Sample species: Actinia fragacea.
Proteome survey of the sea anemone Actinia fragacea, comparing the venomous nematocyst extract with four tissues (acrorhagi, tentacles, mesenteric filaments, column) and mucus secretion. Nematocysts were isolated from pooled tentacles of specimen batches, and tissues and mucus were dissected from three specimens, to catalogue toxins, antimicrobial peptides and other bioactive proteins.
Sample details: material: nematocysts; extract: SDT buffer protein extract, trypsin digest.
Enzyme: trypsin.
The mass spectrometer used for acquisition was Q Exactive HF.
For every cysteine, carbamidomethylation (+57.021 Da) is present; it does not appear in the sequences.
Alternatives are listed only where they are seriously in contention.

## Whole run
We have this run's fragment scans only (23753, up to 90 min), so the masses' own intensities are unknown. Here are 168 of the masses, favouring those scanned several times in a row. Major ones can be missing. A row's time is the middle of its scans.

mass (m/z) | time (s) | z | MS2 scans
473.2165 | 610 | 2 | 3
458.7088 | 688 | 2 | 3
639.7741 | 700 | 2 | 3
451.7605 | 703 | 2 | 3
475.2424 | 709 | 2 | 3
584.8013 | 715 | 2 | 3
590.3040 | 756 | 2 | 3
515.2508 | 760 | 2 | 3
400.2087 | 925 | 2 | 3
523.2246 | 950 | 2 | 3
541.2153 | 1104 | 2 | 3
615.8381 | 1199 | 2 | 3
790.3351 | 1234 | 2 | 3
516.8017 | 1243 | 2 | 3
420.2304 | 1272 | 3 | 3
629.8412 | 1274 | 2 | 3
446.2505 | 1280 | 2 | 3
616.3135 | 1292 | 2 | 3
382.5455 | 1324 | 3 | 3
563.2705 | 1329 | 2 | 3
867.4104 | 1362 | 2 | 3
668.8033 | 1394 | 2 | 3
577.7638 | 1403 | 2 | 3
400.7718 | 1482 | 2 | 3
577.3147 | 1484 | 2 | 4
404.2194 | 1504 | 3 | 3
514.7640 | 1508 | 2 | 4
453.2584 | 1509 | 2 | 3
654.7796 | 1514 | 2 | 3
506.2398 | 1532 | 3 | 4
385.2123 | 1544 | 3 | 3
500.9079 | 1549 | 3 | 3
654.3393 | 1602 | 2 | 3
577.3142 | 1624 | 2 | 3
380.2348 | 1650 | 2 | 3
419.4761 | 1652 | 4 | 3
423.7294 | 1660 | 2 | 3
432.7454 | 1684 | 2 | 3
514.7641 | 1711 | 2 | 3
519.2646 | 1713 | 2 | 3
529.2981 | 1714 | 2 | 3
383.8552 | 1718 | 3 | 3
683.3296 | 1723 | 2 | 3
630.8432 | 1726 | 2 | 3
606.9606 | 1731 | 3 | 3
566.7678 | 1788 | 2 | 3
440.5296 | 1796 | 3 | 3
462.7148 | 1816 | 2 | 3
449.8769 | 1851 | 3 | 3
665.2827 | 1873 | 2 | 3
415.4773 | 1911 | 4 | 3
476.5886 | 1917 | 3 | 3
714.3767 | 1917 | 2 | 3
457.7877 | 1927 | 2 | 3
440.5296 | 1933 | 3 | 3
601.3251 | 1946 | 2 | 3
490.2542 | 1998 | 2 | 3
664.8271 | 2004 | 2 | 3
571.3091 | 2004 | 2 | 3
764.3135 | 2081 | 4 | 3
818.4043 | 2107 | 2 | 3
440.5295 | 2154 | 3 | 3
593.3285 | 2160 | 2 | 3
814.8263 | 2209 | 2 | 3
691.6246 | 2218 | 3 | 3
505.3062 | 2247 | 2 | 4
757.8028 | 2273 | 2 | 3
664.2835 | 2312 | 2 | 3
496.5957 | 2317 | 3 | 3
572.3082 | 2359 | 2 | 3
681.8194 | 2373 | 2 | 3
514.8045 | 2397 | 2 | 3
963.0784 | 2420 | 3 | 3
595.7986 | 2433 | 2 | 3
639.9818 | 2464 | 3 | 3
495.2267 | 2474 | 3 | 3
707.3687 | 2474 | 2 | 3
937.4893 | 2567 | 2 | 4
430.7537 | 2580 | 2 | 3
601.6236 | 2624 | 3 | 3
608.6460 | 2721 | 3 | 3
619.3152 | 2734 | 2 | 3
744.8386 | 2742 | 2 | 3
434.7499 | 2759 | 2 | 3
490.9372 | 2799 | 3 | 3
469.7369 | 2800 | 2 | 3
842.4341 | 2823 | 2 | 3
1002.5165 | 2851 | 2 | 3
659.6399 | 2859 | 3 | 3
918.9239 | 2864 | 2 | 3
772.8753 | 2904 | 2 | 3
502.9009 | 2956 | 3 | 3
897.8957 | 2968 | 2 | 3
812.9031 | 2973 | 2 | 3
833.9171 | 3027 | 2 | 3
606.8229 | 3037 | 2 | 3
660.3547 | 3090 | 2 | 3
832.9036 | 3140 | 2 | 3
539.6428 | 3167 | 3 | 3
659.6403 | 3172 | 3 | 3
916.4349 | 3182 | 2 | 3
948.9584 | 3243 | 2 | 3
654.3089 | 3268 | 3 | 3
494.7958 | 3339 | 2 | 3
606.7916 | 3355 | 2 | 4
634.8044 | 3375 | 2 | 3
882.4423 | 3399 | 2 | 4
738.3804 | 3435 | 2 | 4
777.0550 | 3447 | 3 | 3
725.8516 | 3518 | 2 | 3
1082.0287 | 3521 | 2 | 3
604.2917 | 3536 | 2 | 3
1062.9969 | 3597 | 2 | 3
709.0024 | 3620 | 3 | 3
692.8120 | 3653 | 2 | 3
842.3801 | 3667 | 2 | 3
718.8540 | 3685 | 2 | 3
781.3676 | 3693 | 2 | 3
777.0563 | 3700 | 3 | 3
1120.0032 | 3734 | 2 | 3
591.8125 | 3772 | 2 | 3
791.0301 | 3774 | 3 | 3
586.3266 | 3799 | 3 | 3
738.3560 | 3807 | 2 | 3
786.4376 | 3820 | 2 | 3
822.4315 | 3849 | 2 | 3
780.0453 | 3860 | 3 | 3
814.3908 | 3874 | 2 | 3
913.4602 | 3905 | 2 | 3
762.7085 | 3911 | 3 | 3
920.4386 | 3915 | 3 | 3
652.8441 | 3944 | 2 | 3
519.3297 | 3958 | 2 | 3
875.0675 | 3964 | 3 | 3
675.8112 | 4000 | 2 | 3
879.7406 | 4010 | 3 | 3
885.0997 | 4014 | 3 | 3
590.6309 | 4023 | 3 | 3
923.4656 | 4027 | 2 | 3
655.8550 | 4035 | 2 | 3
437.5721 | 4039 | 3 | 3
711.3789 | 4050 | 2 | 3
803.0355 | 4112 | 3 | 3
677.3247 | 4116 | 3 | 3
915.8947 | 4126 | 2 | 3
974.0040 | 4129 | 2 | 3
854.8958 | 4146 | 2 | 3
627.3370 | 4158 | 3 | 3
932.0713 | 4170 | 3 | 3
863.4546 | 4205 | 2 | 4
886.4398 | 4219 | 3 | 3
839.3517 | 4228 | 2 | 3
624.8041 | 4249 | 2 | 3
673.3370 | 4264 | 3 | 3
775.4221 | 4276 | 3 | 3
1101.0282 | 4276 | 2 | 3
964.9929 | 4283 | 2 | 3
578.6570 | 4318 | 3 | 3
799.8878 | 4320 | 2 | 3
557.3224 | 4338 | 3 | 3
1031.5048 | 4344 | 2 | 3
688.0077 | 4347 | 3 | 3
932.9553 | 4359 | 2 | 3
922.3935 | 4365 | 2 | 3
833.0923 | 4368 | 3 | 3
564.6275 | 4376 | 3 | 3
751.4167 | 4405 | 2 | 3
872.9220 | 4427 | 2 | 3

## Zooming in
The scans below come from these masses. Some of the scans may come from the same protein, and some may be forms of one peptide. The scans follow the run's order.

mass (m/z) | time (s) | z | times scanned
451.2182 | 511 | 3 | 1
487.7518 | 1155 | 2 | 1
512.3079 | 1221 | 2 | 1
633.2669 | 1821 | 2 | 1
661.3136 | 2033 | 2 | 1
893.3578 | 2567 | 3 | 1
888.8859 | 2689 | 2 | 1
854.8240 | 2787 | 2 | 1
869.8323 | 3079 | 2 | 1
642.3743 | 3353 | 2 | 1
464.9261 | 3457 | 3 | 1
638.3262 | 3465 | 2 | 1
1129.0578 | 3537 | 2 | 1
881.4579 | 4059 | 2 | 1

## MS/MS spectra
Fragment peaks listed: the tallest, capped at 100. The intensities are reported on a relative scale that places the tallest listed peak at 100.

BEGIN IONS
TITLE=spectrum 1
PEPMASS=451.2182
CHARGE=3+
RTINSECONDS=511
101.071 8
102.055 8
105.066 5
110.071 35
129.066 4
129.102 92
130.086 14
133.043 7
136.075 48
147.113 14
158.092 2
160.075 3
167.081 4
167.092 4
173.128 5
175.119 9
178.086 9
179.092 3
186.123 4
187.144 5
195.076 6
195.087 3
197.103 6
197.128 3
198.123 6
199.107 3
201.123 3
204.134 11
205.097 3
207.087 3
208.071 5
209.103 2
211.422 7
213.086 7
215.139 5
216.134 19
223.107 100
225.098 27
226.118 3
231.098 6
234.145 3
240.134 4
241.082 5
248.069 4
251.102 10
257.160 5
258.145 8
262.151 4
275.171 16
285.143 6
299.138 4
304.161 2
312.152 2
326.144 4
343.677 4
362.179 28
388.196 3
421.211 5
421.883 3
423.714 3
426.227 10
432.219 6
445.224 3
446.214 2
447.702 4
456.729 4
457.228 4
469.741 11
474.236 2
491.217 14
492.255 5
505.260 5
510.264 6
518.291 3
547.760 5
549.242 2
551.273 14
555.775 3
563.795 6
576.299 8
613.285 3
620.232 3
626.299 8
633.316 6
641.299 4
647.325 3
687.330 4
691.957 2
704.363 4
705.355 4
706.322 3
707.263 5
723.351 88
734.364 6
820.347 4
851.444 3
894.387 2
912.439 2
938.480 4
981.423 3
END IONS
Interpreted peaks: 129.10 is y1-18, 275.17 is y2, 147.11 is y1, 130.09 is y1-17, 491.22 is y8^2, 258.15 is b2, 102.06 is E immonium, 101.07 is Q immonium, 133.04 is C(cam) immonium, 633.32 is y5, 734.36 is y6, 547.76 is y9^2, 257.16 is y2-18, 447.70 is y7^2, 240.13 is b2-18, 445.22 is precursor-18^3, 518.29 is y4, 981.42 is y8, 894.39 is y7
Putative peptide: KELSCTDKDQK, probability 0.90
From: Metalloendopeptidase (LOC116303310, A0A6P8IQJ4, Actinia tenebrosa)

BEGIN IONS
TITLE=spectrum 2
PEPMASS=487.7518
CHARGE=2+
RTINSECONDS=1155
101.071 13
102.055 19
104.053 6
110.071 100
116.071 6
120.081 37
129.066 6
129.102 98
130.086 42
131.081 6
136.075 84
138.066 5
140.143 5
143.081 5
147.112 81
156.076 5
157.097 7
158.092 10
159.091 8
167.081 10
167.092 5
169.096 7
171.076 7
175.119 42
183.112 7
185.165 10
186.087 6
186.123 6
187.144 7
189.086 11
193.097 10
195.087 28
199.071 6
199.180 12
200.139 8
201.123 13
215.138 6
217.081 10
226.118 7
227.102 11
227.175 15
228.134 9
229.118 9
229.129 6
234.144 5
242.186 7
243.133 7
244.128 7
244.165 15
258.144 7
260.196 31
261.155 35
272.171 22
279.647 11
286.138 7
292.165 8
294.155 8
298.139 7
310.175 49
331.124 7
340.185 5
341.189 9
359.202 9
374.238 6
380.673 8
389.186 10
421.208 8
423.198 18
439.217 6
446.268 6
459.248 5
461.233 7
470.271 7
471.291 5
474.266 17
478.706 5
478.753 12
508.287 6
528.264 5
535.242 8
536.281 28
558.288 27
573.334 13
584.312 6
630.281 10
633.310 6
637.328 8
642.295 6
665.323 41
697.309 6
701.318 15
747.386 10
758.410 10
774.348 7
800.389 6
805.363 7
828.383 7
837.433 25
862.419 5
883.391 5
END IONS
Interpreted peaks: 110.07 is H immonium, 129.10 is y1-18, 136.08 is Y immonium, 147.11 is y1, 310.18 is y2, 130.09 is y1-17, 665.32 is b6, 536.28 is b5, 195.09 is b2, 837.43 is y7, 102.06 is E immonium, 423.20 is b4, 535.24 is internal ELEY, 294.16 is b3, 292.17 is y2-18, 637.33 is a6, 421.21 is y3-18, 828.38 is b7, 286.14 is internal GVE, 800.39 is a7, 508.29 is a5, 439.22 is y3, 167.09 is a2
Putative peptide: HGVELEYK, probability 0.99
From: Metalloendopeptidase (LOC116303310, A0A6P8IQJ4, Actinia tenebrosa)

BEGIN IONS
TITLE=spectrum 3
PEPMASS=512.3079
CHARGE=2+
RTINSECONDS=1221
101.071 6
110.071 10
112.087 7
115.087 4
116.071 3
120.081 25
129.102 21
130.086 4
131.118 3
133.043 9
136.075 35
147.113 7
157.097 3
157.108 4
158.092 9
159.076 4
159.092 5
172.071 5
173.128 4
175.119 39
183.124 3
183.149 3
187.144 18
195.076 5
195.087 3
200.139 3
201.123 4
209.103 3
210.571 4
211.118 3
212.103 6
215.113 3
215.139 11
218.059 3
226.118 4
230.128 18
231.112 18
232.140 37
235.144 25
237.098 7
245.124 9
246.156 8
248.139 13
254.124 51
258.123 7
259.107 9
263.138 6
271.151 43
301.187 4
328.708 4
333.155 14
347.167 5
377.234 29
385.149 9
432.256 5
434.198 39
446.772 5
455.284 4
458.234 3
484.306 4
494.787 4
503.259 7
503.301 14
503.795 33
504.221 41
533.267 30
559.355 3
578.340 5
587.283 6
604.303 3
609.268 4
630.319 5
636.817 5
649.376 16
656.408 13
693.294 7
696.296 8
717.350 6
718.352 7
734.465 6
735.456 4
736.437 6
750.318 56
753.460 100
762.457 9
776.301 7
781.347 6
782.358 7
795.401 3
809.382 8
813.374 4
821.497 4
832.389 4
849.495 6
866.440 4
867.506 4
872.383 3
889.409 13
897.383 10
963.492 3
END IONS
Interpreted peaks: 753.46 is y7, 254.12 is b2-17, 271.15 is b2, 175.12 is y1, 503.80 is precursor-17^2, 377.23 is y7^2, 649.38 is b6, 503.30 is precursor-18^2, 656.41 is y6, 245.12 is y2-17, 762.46 is b7, 158.09 is y1-17, 112.09 is R-17 immonium, 736.44 is y7-17, 849.50 is b8, 734.47 is a7, 446.77 is y8-17^2, 578.34 is b5, 455.28 is y8^2, 328.71 is y6^2, 821.50 is a8, 735.46 is y7-18, 157.11 is y1-18, 559.36 is y5
Putative peptide: NRPPLALSR, probability 0.99
From: 60S ribosomal protein L18-like (LOC116304908, A0A6P8IWZ8, Actinia tenebrosa)
Likely also present: QFGCVSDGR (2+), giving 232.14 is y2, 333.16 is b3, 347.17 is y3, 434.20 is y4, 533.27 is y5, 693.29 is y6, 750.32 is y7, 897.38 is y8

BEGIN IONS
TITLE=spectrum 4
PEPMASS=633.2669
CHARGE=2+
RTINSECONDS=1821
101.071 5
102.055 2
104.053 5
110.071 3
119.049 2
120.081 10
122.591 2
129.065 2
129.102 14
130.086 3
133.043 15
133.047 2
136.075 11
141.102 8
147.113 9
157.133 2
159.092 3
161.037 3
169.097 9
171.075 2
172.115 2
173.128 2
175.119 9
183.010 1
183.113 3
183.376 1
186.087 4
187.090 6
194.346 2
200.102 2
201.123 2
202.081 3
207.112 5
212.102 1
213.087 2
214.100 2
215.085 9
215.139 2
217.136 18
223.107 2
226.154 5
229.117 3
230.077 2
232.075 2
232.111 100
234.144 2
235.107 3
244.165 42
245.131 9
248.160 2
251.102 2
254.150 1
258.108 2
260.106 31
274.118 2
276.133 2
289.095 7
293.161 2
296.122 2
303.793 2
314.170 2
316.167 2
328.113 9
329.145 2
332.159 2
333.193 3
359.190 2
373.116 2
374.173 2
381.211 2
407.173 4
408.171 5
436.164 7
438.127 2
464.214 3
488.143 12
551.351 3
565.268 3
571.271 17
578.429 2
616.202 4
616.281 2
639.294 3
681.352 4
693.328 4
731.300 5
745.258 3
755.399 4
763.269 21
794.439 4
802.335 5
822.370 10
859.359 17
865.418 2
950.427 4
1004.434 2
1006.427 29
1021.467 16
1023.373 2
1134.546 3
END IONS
Interpreted peaks: 232.11 is a2, 244.17 is y2, 260.11 is b2, 1006.43 is y9, 571.27 is y5, 859.36 is y8, 133.04 is a1, 129.10 is y1-18, 488.14 is internal CPDD, 120.08 is F immonium, 328.11 is internal PDD, 147.11 is y1, 436.16 is internal FGAC, 289.10 is internal GAC, 226.15 is y2-18, 802.34 is y7, 731.30 is y6, 101.07 is internal GA-28, 407.17 is b3, 130.09 is y1-17, 276.13 is internal FGA, 232.08 is internal AC, 129.07 is internal GA, 359.19 is y3, 213.09 is internal PD, 373.12 is internal CPD
Putative peptide: CVFGACPDDPK, probability 0.99
From: Neurogenic locus notch homolog protein 1-like (LOC116300379, A0A6P8IF13, Actinia tenebrosa)

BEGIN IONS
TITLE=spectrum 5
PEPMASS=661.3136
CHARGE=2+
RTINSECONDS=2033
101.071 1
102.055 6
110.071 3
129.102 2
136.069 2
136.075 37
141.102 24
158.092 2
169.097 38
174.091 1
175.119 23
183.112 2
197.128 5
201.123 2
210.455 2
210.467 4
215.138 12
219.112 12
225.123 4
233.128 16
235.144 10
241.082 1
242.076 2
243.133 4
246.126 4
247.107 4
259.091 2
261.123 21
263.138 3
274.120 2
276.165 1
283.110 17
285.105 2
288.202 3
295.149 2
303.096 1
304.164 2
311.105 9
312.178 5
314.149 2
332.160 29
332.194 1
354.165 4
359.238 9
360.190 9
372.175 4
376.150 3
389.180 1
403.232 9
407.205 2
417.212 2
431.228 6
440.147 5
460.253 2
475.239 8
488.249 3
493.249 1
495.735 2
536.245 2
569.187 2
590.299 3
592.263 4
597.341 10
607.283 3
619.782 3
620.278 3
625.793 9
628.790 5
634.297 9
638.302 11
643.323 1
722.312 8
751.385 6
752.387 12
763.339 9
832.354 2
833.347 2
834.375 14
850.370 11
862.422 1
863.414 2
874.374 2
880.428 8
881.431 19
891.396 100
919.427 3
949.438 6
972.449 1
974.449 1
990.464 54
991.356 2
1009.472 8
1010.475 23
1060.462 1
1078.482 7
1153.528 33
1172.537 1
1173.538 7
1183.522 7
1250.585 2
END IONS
Interpreted peaks: 891.40 is y8, 990.46 is y9, 169.10 is b2, 136.08 is Y immonium, 1153.53 is y10, 332.16 is b3, 141.10 is a2, 175.12 is y1, 261.12 is internal PY, 233.13 is internal PY-28, 834.38 is y7, 235.14 is internal YV-28, 403.23 is a4, 763.34 is y6, 359.24 is y3, 360.19 is internal PYV, 634.30 is y5, 625.79 is y11^2, 102.06 is E immonium, 431.23 is b4, 263.14 is internal YV, 288.20 is y2, 488.25 is b5, 314.15 is b3-18, 495.74 is y9^2, 304.16 is a3, 1250.59 is y11, 417.21 is internal PYVG, 460.25 is a5, 158.09 is y1-17, 874.37 is y8-17, 972.45 is y9-18
Putative peptide: APYVGAECDAIR, probability 0.99
From: Neurogenic locus notch homolog protein 1-like (LOC116300379, A0A6P8IF13, Actinia tenebrosa)
Likely also present: M(ox)YEELYYHR (2+), giving 311.11 is b2, 312.18 is y2, 440.15 is b3, 475.24 is y3, 569.19 is b4, 638.30 is y4, 751.39 is y5, 880.43 is y6, 1009.47 is y7, 1172.54 is y8

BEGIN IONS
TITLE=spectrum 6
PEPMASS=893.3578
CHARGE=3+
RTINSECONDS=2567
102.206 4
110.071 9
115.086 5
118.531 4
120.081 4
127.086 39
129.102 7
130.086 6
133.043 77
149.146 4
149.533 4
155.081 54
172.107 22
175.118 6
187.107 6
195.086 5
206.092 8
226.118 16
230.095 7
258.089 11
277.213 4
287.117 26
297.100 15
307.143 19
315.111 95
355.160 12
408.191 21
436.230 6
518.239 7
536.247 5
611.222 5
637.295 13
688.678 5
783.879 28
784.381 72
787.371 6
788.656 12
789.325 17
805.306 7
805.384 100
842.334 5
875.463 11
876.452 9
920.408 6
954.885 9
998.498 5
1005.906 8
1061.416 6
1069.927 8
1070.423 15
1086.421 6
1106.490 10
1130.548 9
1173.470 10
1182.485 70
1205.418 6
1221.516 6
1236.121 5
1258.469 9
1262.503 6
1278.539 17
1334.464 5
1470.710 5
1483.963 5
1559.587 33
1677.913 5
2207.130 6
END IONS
Interpreted peaks: 805.38 is y7, 315.11 is b3, 133.04 is C(cam) immonium, 1182.49 is y20^2, 155.08 is b2, 127.09 is a2, 287.12 is a3, 408.19 is y3, 307.14 is y2, 1278.54 is y11, 226.12 is internal PQ, 1070.42 is y18^2 iso1, 297.10 is b3-18, 637.30 is y5, 788.66 is y20^3, 355.16 is internal PQE, 258.09 is internal PC, 1106.49 is y9, 1173.47 is y20-18^2, 110.07 is H immonium, 954.89 is y16^2, 1069.93 is y18^2, 129.10 is y1-18, 518.24 is y4-18, 230.10 is internal PC-28, 1061.42 is y18-17^2, 920.41 is y8, 1221.52 is y10, 1262.50 is y21^2, 130.09 is y1-17, 787.37 is y7-18, 195.09 is internal GH, 536.25 is y4, 120.08 is F immonium
Putative peptide: GPCPQETECFGHGDWDPATQTCK, probability 0.99
From: Neurogenic locus notch homolog protein 1-like (LOC116300379, A0A6P8IF13, Actinia tenebrosa)

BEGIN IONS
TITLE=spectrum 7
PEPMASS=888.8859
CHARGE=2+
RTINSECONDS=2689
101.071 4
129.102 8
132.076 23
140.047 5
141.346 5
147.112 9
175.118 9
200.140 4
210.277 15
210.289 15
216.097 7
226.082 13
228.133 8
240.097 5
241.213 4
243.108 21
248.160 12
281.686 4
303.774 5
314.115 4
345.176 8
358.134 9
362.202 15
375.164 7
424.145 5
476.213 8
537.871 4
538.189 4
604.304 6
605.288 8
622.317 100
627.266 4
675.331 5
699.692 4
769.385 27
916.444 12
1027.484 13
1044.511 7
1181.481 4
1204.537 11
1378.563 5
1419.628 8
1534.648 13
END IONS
Interpreted peaks: 622.32 is y5, 769.39 is y6, 243.11 is b2, 362.20 is y3, 1027.48 is y8-17, 226.08 is b2-17, 1534.65 is y12, 916.44 is y7, 248.16 is y2, 1204.54 is y9, 358.13 is b3, 147.11 is y1, 1419.63 is y11, 476.21 is internal PYNT, 605.29 is y5-17, 345.18 is y3-17, 129.10 is y1-18, 375.16 is internal PYN, 1044.51 is y8, 216.10 is internal SQ, 604.30 is y5-18, 101.07 is Q immonium
Putative peptide: NQDSQCQFFPYNTK, probability 0.99
From: Bifunctional arginine demethylase and lysyl-hydroxylase psr-1-like (LOC116304513, A0A6P8ISG0, Actinia tenebrosa)

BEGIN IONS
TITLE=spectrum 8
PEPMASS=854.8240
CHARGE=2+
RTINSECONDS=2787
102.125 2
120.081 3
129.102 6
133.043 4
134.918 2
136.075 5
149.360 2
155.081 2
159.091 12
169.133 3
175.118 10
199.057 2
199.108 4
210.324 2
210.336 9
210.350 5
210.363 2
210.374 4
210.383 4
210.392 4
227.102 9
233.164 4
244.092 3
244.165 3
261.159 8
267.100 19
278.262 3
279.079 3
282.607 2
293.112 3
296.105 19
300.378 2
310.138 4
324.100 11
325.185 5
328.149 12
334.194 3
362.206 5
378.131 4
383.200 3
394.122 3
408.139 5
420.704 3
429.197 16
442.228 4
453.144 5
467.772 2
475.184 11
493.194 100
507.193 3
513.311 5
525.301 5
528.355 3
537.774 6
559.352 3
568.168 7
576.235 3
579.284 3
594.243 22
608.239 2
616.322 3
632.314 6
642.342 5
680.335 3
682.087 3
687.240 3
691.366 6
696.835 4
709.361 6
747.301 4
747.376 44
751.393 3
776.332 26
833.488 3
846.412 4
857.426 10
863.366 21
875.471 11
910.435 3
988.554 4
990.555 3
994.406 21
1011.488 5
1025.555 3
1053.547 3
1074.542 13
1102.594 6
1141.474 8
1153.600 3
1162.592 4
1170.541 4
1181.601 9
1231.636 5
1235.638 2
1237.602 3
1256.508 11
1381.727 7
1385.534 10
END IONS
Interpreted peaks: 776.33 is y7, 994.41 is y9, 863.37 is y8, 296.11 is a2, 1256.51 is y11, 324.10 is b2, 175.12 is y1, 1385.53 is y12, 1141.47 is y10, 568.17 is b4, 136.08 is Y immonium, 453.14 is b3, 408.14 is internal YED, 133.04 is a1, 507.19 is y4, 120.08 is F immonium, 608.24 is y5
Putative peptide: CYEDFMSPATGCDR, probability 0.99
From: Neurogenic locus notch homolog protein 1-like (LOC116300379, A0A6P8IF13, Actinia tenebrosa)

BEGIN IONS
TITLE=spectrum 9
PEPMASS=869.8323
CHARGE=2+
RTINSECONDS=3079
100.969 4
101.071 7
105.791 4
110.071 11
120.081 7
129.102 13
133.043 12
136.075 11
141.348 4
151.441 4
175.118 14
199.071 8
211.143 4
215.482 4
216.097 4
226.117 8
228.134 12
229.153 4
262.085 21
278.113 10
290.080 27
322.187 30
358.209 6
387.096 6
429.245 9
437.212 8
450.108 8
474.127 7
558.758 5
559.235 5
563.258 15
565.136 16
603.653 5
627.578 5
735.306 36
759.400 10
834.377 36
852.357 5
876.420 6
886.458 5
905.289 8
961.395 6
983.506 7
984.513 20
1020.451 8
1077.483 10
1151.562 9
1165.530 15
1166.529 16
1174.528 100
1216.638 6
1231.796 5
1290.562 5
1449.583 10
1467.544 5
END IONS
Interpreted peaks: 1174.53 is y10, 735.31 is y6, 834.38 is y7, 290.08 is b2, 262.09 is a2, 565.14 is b4, 563.26 is y4, 175.12 is y1, 133.04 is a1, 1449.58 is y12, 1077.48 is y9, 450.11 is b3, 1020.45 is y8, 905.29 is b7
Putative peptide: CECDPGWVGDLCDR, probability 0.99
From: Neurogenic locus notch homolog protein 1-like (LOC116300379, A0A6P8IF13, Actinia tenebrosa)

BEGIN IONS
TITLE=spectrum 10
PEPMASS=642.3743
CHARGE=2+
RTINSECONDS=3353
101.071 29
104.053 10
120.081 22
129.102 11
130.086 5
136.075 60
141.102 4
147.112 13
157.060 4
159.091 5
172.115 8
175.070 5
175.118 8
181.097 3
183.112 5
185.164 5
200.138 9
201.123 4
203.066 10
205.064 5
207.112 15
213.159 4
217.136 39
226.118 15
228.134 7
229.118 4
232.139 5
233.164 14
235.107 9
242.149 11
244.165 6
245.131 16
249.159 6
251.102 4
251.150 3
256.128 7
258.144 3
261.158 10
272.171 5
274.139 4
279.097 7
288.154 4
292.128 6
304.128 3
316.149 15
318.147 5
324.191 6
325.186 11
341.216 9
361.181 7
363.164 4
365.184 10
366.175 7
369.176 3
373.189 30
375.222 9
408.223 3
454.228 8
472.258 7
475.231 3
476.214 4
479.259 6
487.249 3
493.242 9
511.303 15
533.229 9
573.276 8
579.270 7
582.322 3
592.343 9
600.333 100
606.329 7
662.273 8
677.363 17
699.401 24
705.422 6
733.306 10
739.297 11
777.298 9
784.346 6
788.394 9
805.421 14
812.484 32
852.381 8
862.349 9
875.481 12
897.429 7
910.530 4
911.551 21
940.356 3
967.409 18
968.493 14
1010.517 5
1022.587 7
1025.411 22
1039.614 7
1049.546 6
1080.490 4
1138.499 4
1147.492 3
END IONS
Interpreted peaks: 600.33 is y5, 217.14 is a2, 812.48 is y7, 373.19 is b3, 101.07 is Q immonium, 699.40 is y6, 911.55 is y8, 245.13 is b2, 511.30 is y9-18^2, 147.11 is y1, 325.19 is internal VPQ, 129.10 is y1-18, 104.05 is M immonium, 341.22 is internal LQV, 375.22 is y3, 454.23 is internal PQVE, 1022.59 is y9-17, 1039.61 is y9, 472.26 is b4, 130.09 is y1-17, 258.14 is y2-18, 582.32 is y5-18
Putative peptide: MLQVLVPQVEK, probability 0.99
From: Protein HID1-like (LOC116308631, A0A6P8J5J1, Actinia tenebrosa)
Likely also present: LHDLLLYDYDEGDEGR (3+), giving 175.12 is y1, 232.14 is y2, 251.15 is b2, 361.18 is y3, 366.18 is b3, 479.26 is b4, 533.23 is y5, 592.34 is b5, 662.27 is y6, 705.42 is b6, 777.30 is y7, 940.36 is y8

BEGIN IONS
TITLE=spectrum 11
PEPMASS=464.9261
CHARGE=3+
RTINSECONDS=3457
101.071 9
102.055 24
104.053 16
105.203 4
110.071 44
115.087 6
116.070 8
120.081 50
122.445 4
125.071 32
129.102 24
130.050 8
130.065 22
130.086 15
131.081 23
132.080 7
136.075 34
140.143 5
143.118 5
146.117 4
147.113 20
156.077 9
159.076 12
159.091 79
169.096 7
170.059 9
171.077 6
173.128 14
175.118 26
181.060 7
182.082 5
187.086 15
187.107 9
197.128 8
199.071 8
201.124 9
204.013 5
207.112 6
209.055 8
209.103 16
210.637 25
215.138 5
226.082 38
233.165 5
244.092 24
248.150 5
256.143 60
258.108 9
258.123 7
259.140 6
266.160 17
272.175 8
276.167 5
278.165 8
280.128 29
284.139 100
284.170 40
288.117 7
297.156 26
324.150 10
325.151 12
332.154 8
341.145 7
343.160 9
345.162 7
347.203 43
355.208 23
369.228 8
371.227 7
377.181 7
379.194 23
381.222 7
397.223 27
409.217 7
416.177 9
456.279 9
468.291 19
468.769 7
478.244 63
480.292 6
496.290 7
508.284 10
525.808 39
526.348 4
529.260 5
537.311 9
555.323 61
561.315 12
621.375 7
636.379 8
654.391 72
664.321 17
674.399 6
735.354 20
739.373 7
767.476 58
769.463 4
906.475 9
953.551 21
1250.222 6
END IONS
Interpreted peaks: 159.09 is W immonium, 654.39 is y6, 555.32 is y5, 767.48 is y7, 110.07 is H immonium, 284.17 is y2, 525.81 is y9^2, 226.08 is b2-18, 397.22 is internal PWI, 244.09 is b2, 102.06 is a1, 129.10 is y1-18, 355.21 is y3, 953.55 is y8, 147.11 is y1, 468.29 is y4, 266.16 is y2-18, 130.09 is y1-17, 325.15 is b3-18, 537.31 is y5-18, 343.16 is b3, 636.38 is y6-18, 278.17 is y5^2, 409.22 is internal SLAH, 468.77 is y8-17^2, 496.29 is internal VPWI, 739.37 is b6, 371.23 is internal VSLA
Putative peptide: ENVPWIVSLAHK, probability 0.99
From: Purple acid phosphatase (LOC116307841, A0A6P8J307, Actinia tenebrosa)
Likely also present: SAEQLEAWMATR (3+), giving 159.08 is b2, 175.12 is y1, 276.17 is y2, 288.12 is b3, 347.20 is y3, 416.18 is b4, 478.24 is y4, 529.26 is b5, 664.32 is y5, 735.35 is y6

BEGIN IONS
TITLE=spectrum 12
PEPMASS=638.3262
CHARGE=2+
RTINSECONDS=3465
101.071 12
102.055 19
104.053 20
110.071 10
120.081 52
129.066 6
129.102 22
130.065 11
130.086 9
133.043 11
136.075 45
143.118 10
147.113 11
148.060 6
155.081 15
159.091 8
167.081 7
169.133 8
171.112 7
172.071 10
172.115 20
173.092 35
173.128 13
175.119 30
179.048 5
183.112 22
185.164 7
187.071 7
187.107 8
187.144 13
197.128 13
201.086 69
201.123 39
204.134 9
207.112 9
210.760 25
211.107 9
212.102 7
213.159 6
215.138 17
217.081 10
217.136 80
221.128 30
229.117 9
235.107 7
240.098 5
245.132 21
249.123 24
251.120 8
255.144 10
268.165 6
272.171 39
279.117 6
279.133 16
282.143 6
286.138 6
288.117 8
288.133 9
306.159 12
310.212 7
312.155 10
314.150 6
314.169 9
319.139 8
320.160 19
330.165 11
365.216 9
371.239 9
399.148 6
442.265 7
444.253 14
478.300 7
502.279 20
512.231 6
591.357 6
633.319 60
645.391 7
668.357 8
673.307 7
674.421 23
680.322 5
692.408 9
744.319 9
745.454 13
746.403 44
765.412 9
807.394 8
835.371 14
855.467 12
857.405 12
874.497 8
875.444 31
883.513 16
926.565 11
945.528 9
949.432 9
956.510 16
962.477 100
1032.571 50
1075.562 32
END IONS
Interpreted peaks: 962.48 is y8, 201.09 is b2, 633.32 is y5, 746.40 is y6, 272.17 is y2, 173.09 is a2, 1075.56 is y9, 875.44 is y7, 175.12 is y1, 104.05 is M immonium, 502.28 is y4, 102.06 is E immonium, 330.17 is internal EIS, 312.16 is internal EIS-18, 255.14 is y2-17, 314.17 is b3, 371.24 is y3, 512.23 is b5-18
Putative peptide: AEISEIMMVPR, probability 0.99
From: DNA-directed RNA polymerase subunit (LOC116295526, A0A6P8I321, Actinia tenebrosa)
Likely also present: MISAEAPVLFAK (2+), giving 147.11 is y1, 245.13 is b2, 365.22 is y3, 478.30 is y4, 674.42 is y6, 745.45 is y7, 874.50 is y8, 1032.57 is y10

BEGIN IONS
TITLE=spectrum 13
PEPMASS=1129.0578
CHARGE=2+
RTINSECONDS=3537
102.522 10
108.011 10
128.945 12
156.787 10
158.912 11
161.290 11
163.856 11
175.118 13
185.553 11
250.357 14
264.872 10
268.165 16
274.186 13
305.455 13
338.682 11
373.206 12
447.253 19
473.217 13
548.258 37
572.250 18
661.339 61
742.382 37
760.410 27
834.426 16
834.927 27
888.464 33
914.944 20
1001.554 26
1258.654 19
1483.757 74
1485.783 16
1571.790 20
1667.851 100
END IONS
Interpreted peaks: 1667.85 is y14, 1483.76 is y12, 661.34 is y5, 742.38 is y12^2, 548.26 is y4, 888.46 is y7, 760.41 is y6, 834.93 is y14^2 iso1, 1001.55 is y8, 1258.65 is y10, 572.25 is b6-18, 268.17 is b3-18, 834.43 is y14^2, 274.19 is y2, 175.12 is y1, 373.21 is b4
Putative peptide: ATLSGCPSPQEQLQVLNCVR, probability 0.99
From: Protein HID1-like (LOC116308631, A0A6P8J5J1, Actinia tenebrosa)

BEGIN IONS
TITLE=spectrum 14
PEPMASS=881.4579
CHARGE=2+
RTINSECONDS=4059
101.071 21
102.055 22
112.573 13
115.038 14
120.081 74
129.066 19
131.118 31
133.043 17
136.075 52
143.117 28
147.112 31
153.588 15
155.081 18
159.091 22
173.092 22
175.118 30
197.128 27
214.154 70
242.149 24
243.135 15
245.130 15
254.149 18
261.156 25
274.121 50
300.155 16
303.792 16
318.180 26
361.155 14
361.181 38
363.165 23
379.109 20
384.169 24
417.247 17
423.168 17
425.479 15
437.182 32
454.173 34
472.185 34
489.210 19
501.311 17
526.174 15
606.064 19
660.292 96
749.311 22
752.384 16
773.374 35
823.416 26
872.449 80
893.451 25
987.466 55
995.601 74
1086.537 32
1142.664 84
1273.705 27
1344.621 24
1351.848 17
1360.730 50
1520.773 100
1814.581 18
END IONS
Interpreted peaks: 1520.77 is y13, 1142.66 is y10, 872.45 is precursor-18^2, 995.60 is y9, 120.08 is F immonium, 214.15 is a2, 274.12 is internal IC, 1360.73 is y12, 472.19 is b4-17, 175.12 is y1, 1273.71 is y11, 384.17 is b3-18, 242.15 is b2, 749.31 is b6-18, 101.07 is a1, 379.11 is internal CSM, 489.21 is b4, 155.08 is internal PG, 133.04 is C(cam) immonium, 501.31 is y4, 752.38 is y13-17^2, 526.17 is internal CSMF, 361.16 is internal ICS
Putative peptide: QICSMFIPGQVNVIR, probability 0.99
From: DNA-directed RNA polymerase subunit (LOC116295526, A0A6P8I321, Actinia tenebrosa)

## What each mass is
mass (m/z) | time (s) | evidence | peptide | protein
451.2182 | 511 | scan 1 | KELSCTDKDQK | Metalloendopeptidase (A0A6P8IQJ4)
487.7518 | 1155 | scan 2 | HGVELEYK | Metalloendopeptidase (A0A6P8IQJ4)
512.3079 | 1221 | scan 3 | NRPPLALSR | 60S ribosomal protein L18-like (A0A6P8IWZ8)
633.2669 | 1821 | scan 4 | CVFGACPDDPK | Neurogenic locus notch homolog protein 1-like (A0A6P8IF13)
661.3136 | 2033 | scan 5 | APYVGAECDAIR | Neurogenic locus notch homolog protein 1-like (A0A6P8IF13)
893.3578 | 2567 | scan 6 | GPCPQETECFGHGDWDPATQTCK | Neurogenic locus notch homolog protein 1-like (A0A6P8IF13)
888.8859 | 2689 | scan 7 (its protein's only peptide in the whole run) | NQDSQCQFFPYNTK | Bifunctional arginine demethylase and lysyl-hydroxylase psr-1-like (A0A6P8ISG0) (rests on one peptide)
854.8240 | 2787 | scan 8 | CYEDFMSPATGCDR | Neurogenic locus notch homolog protein 1-like (A0A6P8IF13)
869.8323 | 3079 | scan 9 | CECDPGWVGDLCDR | Neurogenic locus notch homolog protein 1-like (A0A6P8IF13)
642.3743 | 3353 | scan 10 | MLQVLVPQVEK | Protein HID1-like (A0A6P8J5J1)
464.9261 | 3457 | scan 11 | ENVPWIVSLAHK | Purple acid phosphatase (A0A6P8J307)
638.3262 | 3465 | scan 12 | AEISEIMMVPR | DNA-directed RNA polymerase subunit (A0A6P8I321)
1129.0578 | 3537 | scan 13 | ATLSGCPSPQEQLQVLNCVR | Protein HID1-like (A0A6P8J5J1)
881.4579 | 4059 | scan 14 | QICSMFIPGQVNVIR | DNA-directed RNA polymerase subunit (A0A6P8I321)

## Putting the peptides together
- Scans 1 and 2: 2 peptides of Metalloendopeptidase (LOC116303310, A0A6P8IQJ4, Actinia tenebrosa). These scans cover residues 369-376 and 690-700 of its 767 residues.
- Scans 4, 5, 6, 8 and 9: 5 peptides of Neurogenic locus notch homolog protein 1-like (LOC116300379, A0A6P8IF13, Actinia tenebrosa). These scans cover residues 23-45, 129-142, 151-161, 165-178 and 347-358 of its 634 residues.
- Scans 10 and 13: 2 peptides of Protein HID1-like (LOC116308631, A0A6P8J5J1, Actinia tenebrosa). These scans cover residues 80-99 and 683-693 of its 771 residues.
- Scans 12 and 14: 2 peptides of DNA-directed RNA polymerase subunit (LOC116295526, A0A6P8I321, Actinia tenebrosa). These scans cover residues 511-521 and 588-602 of its 1904 residues.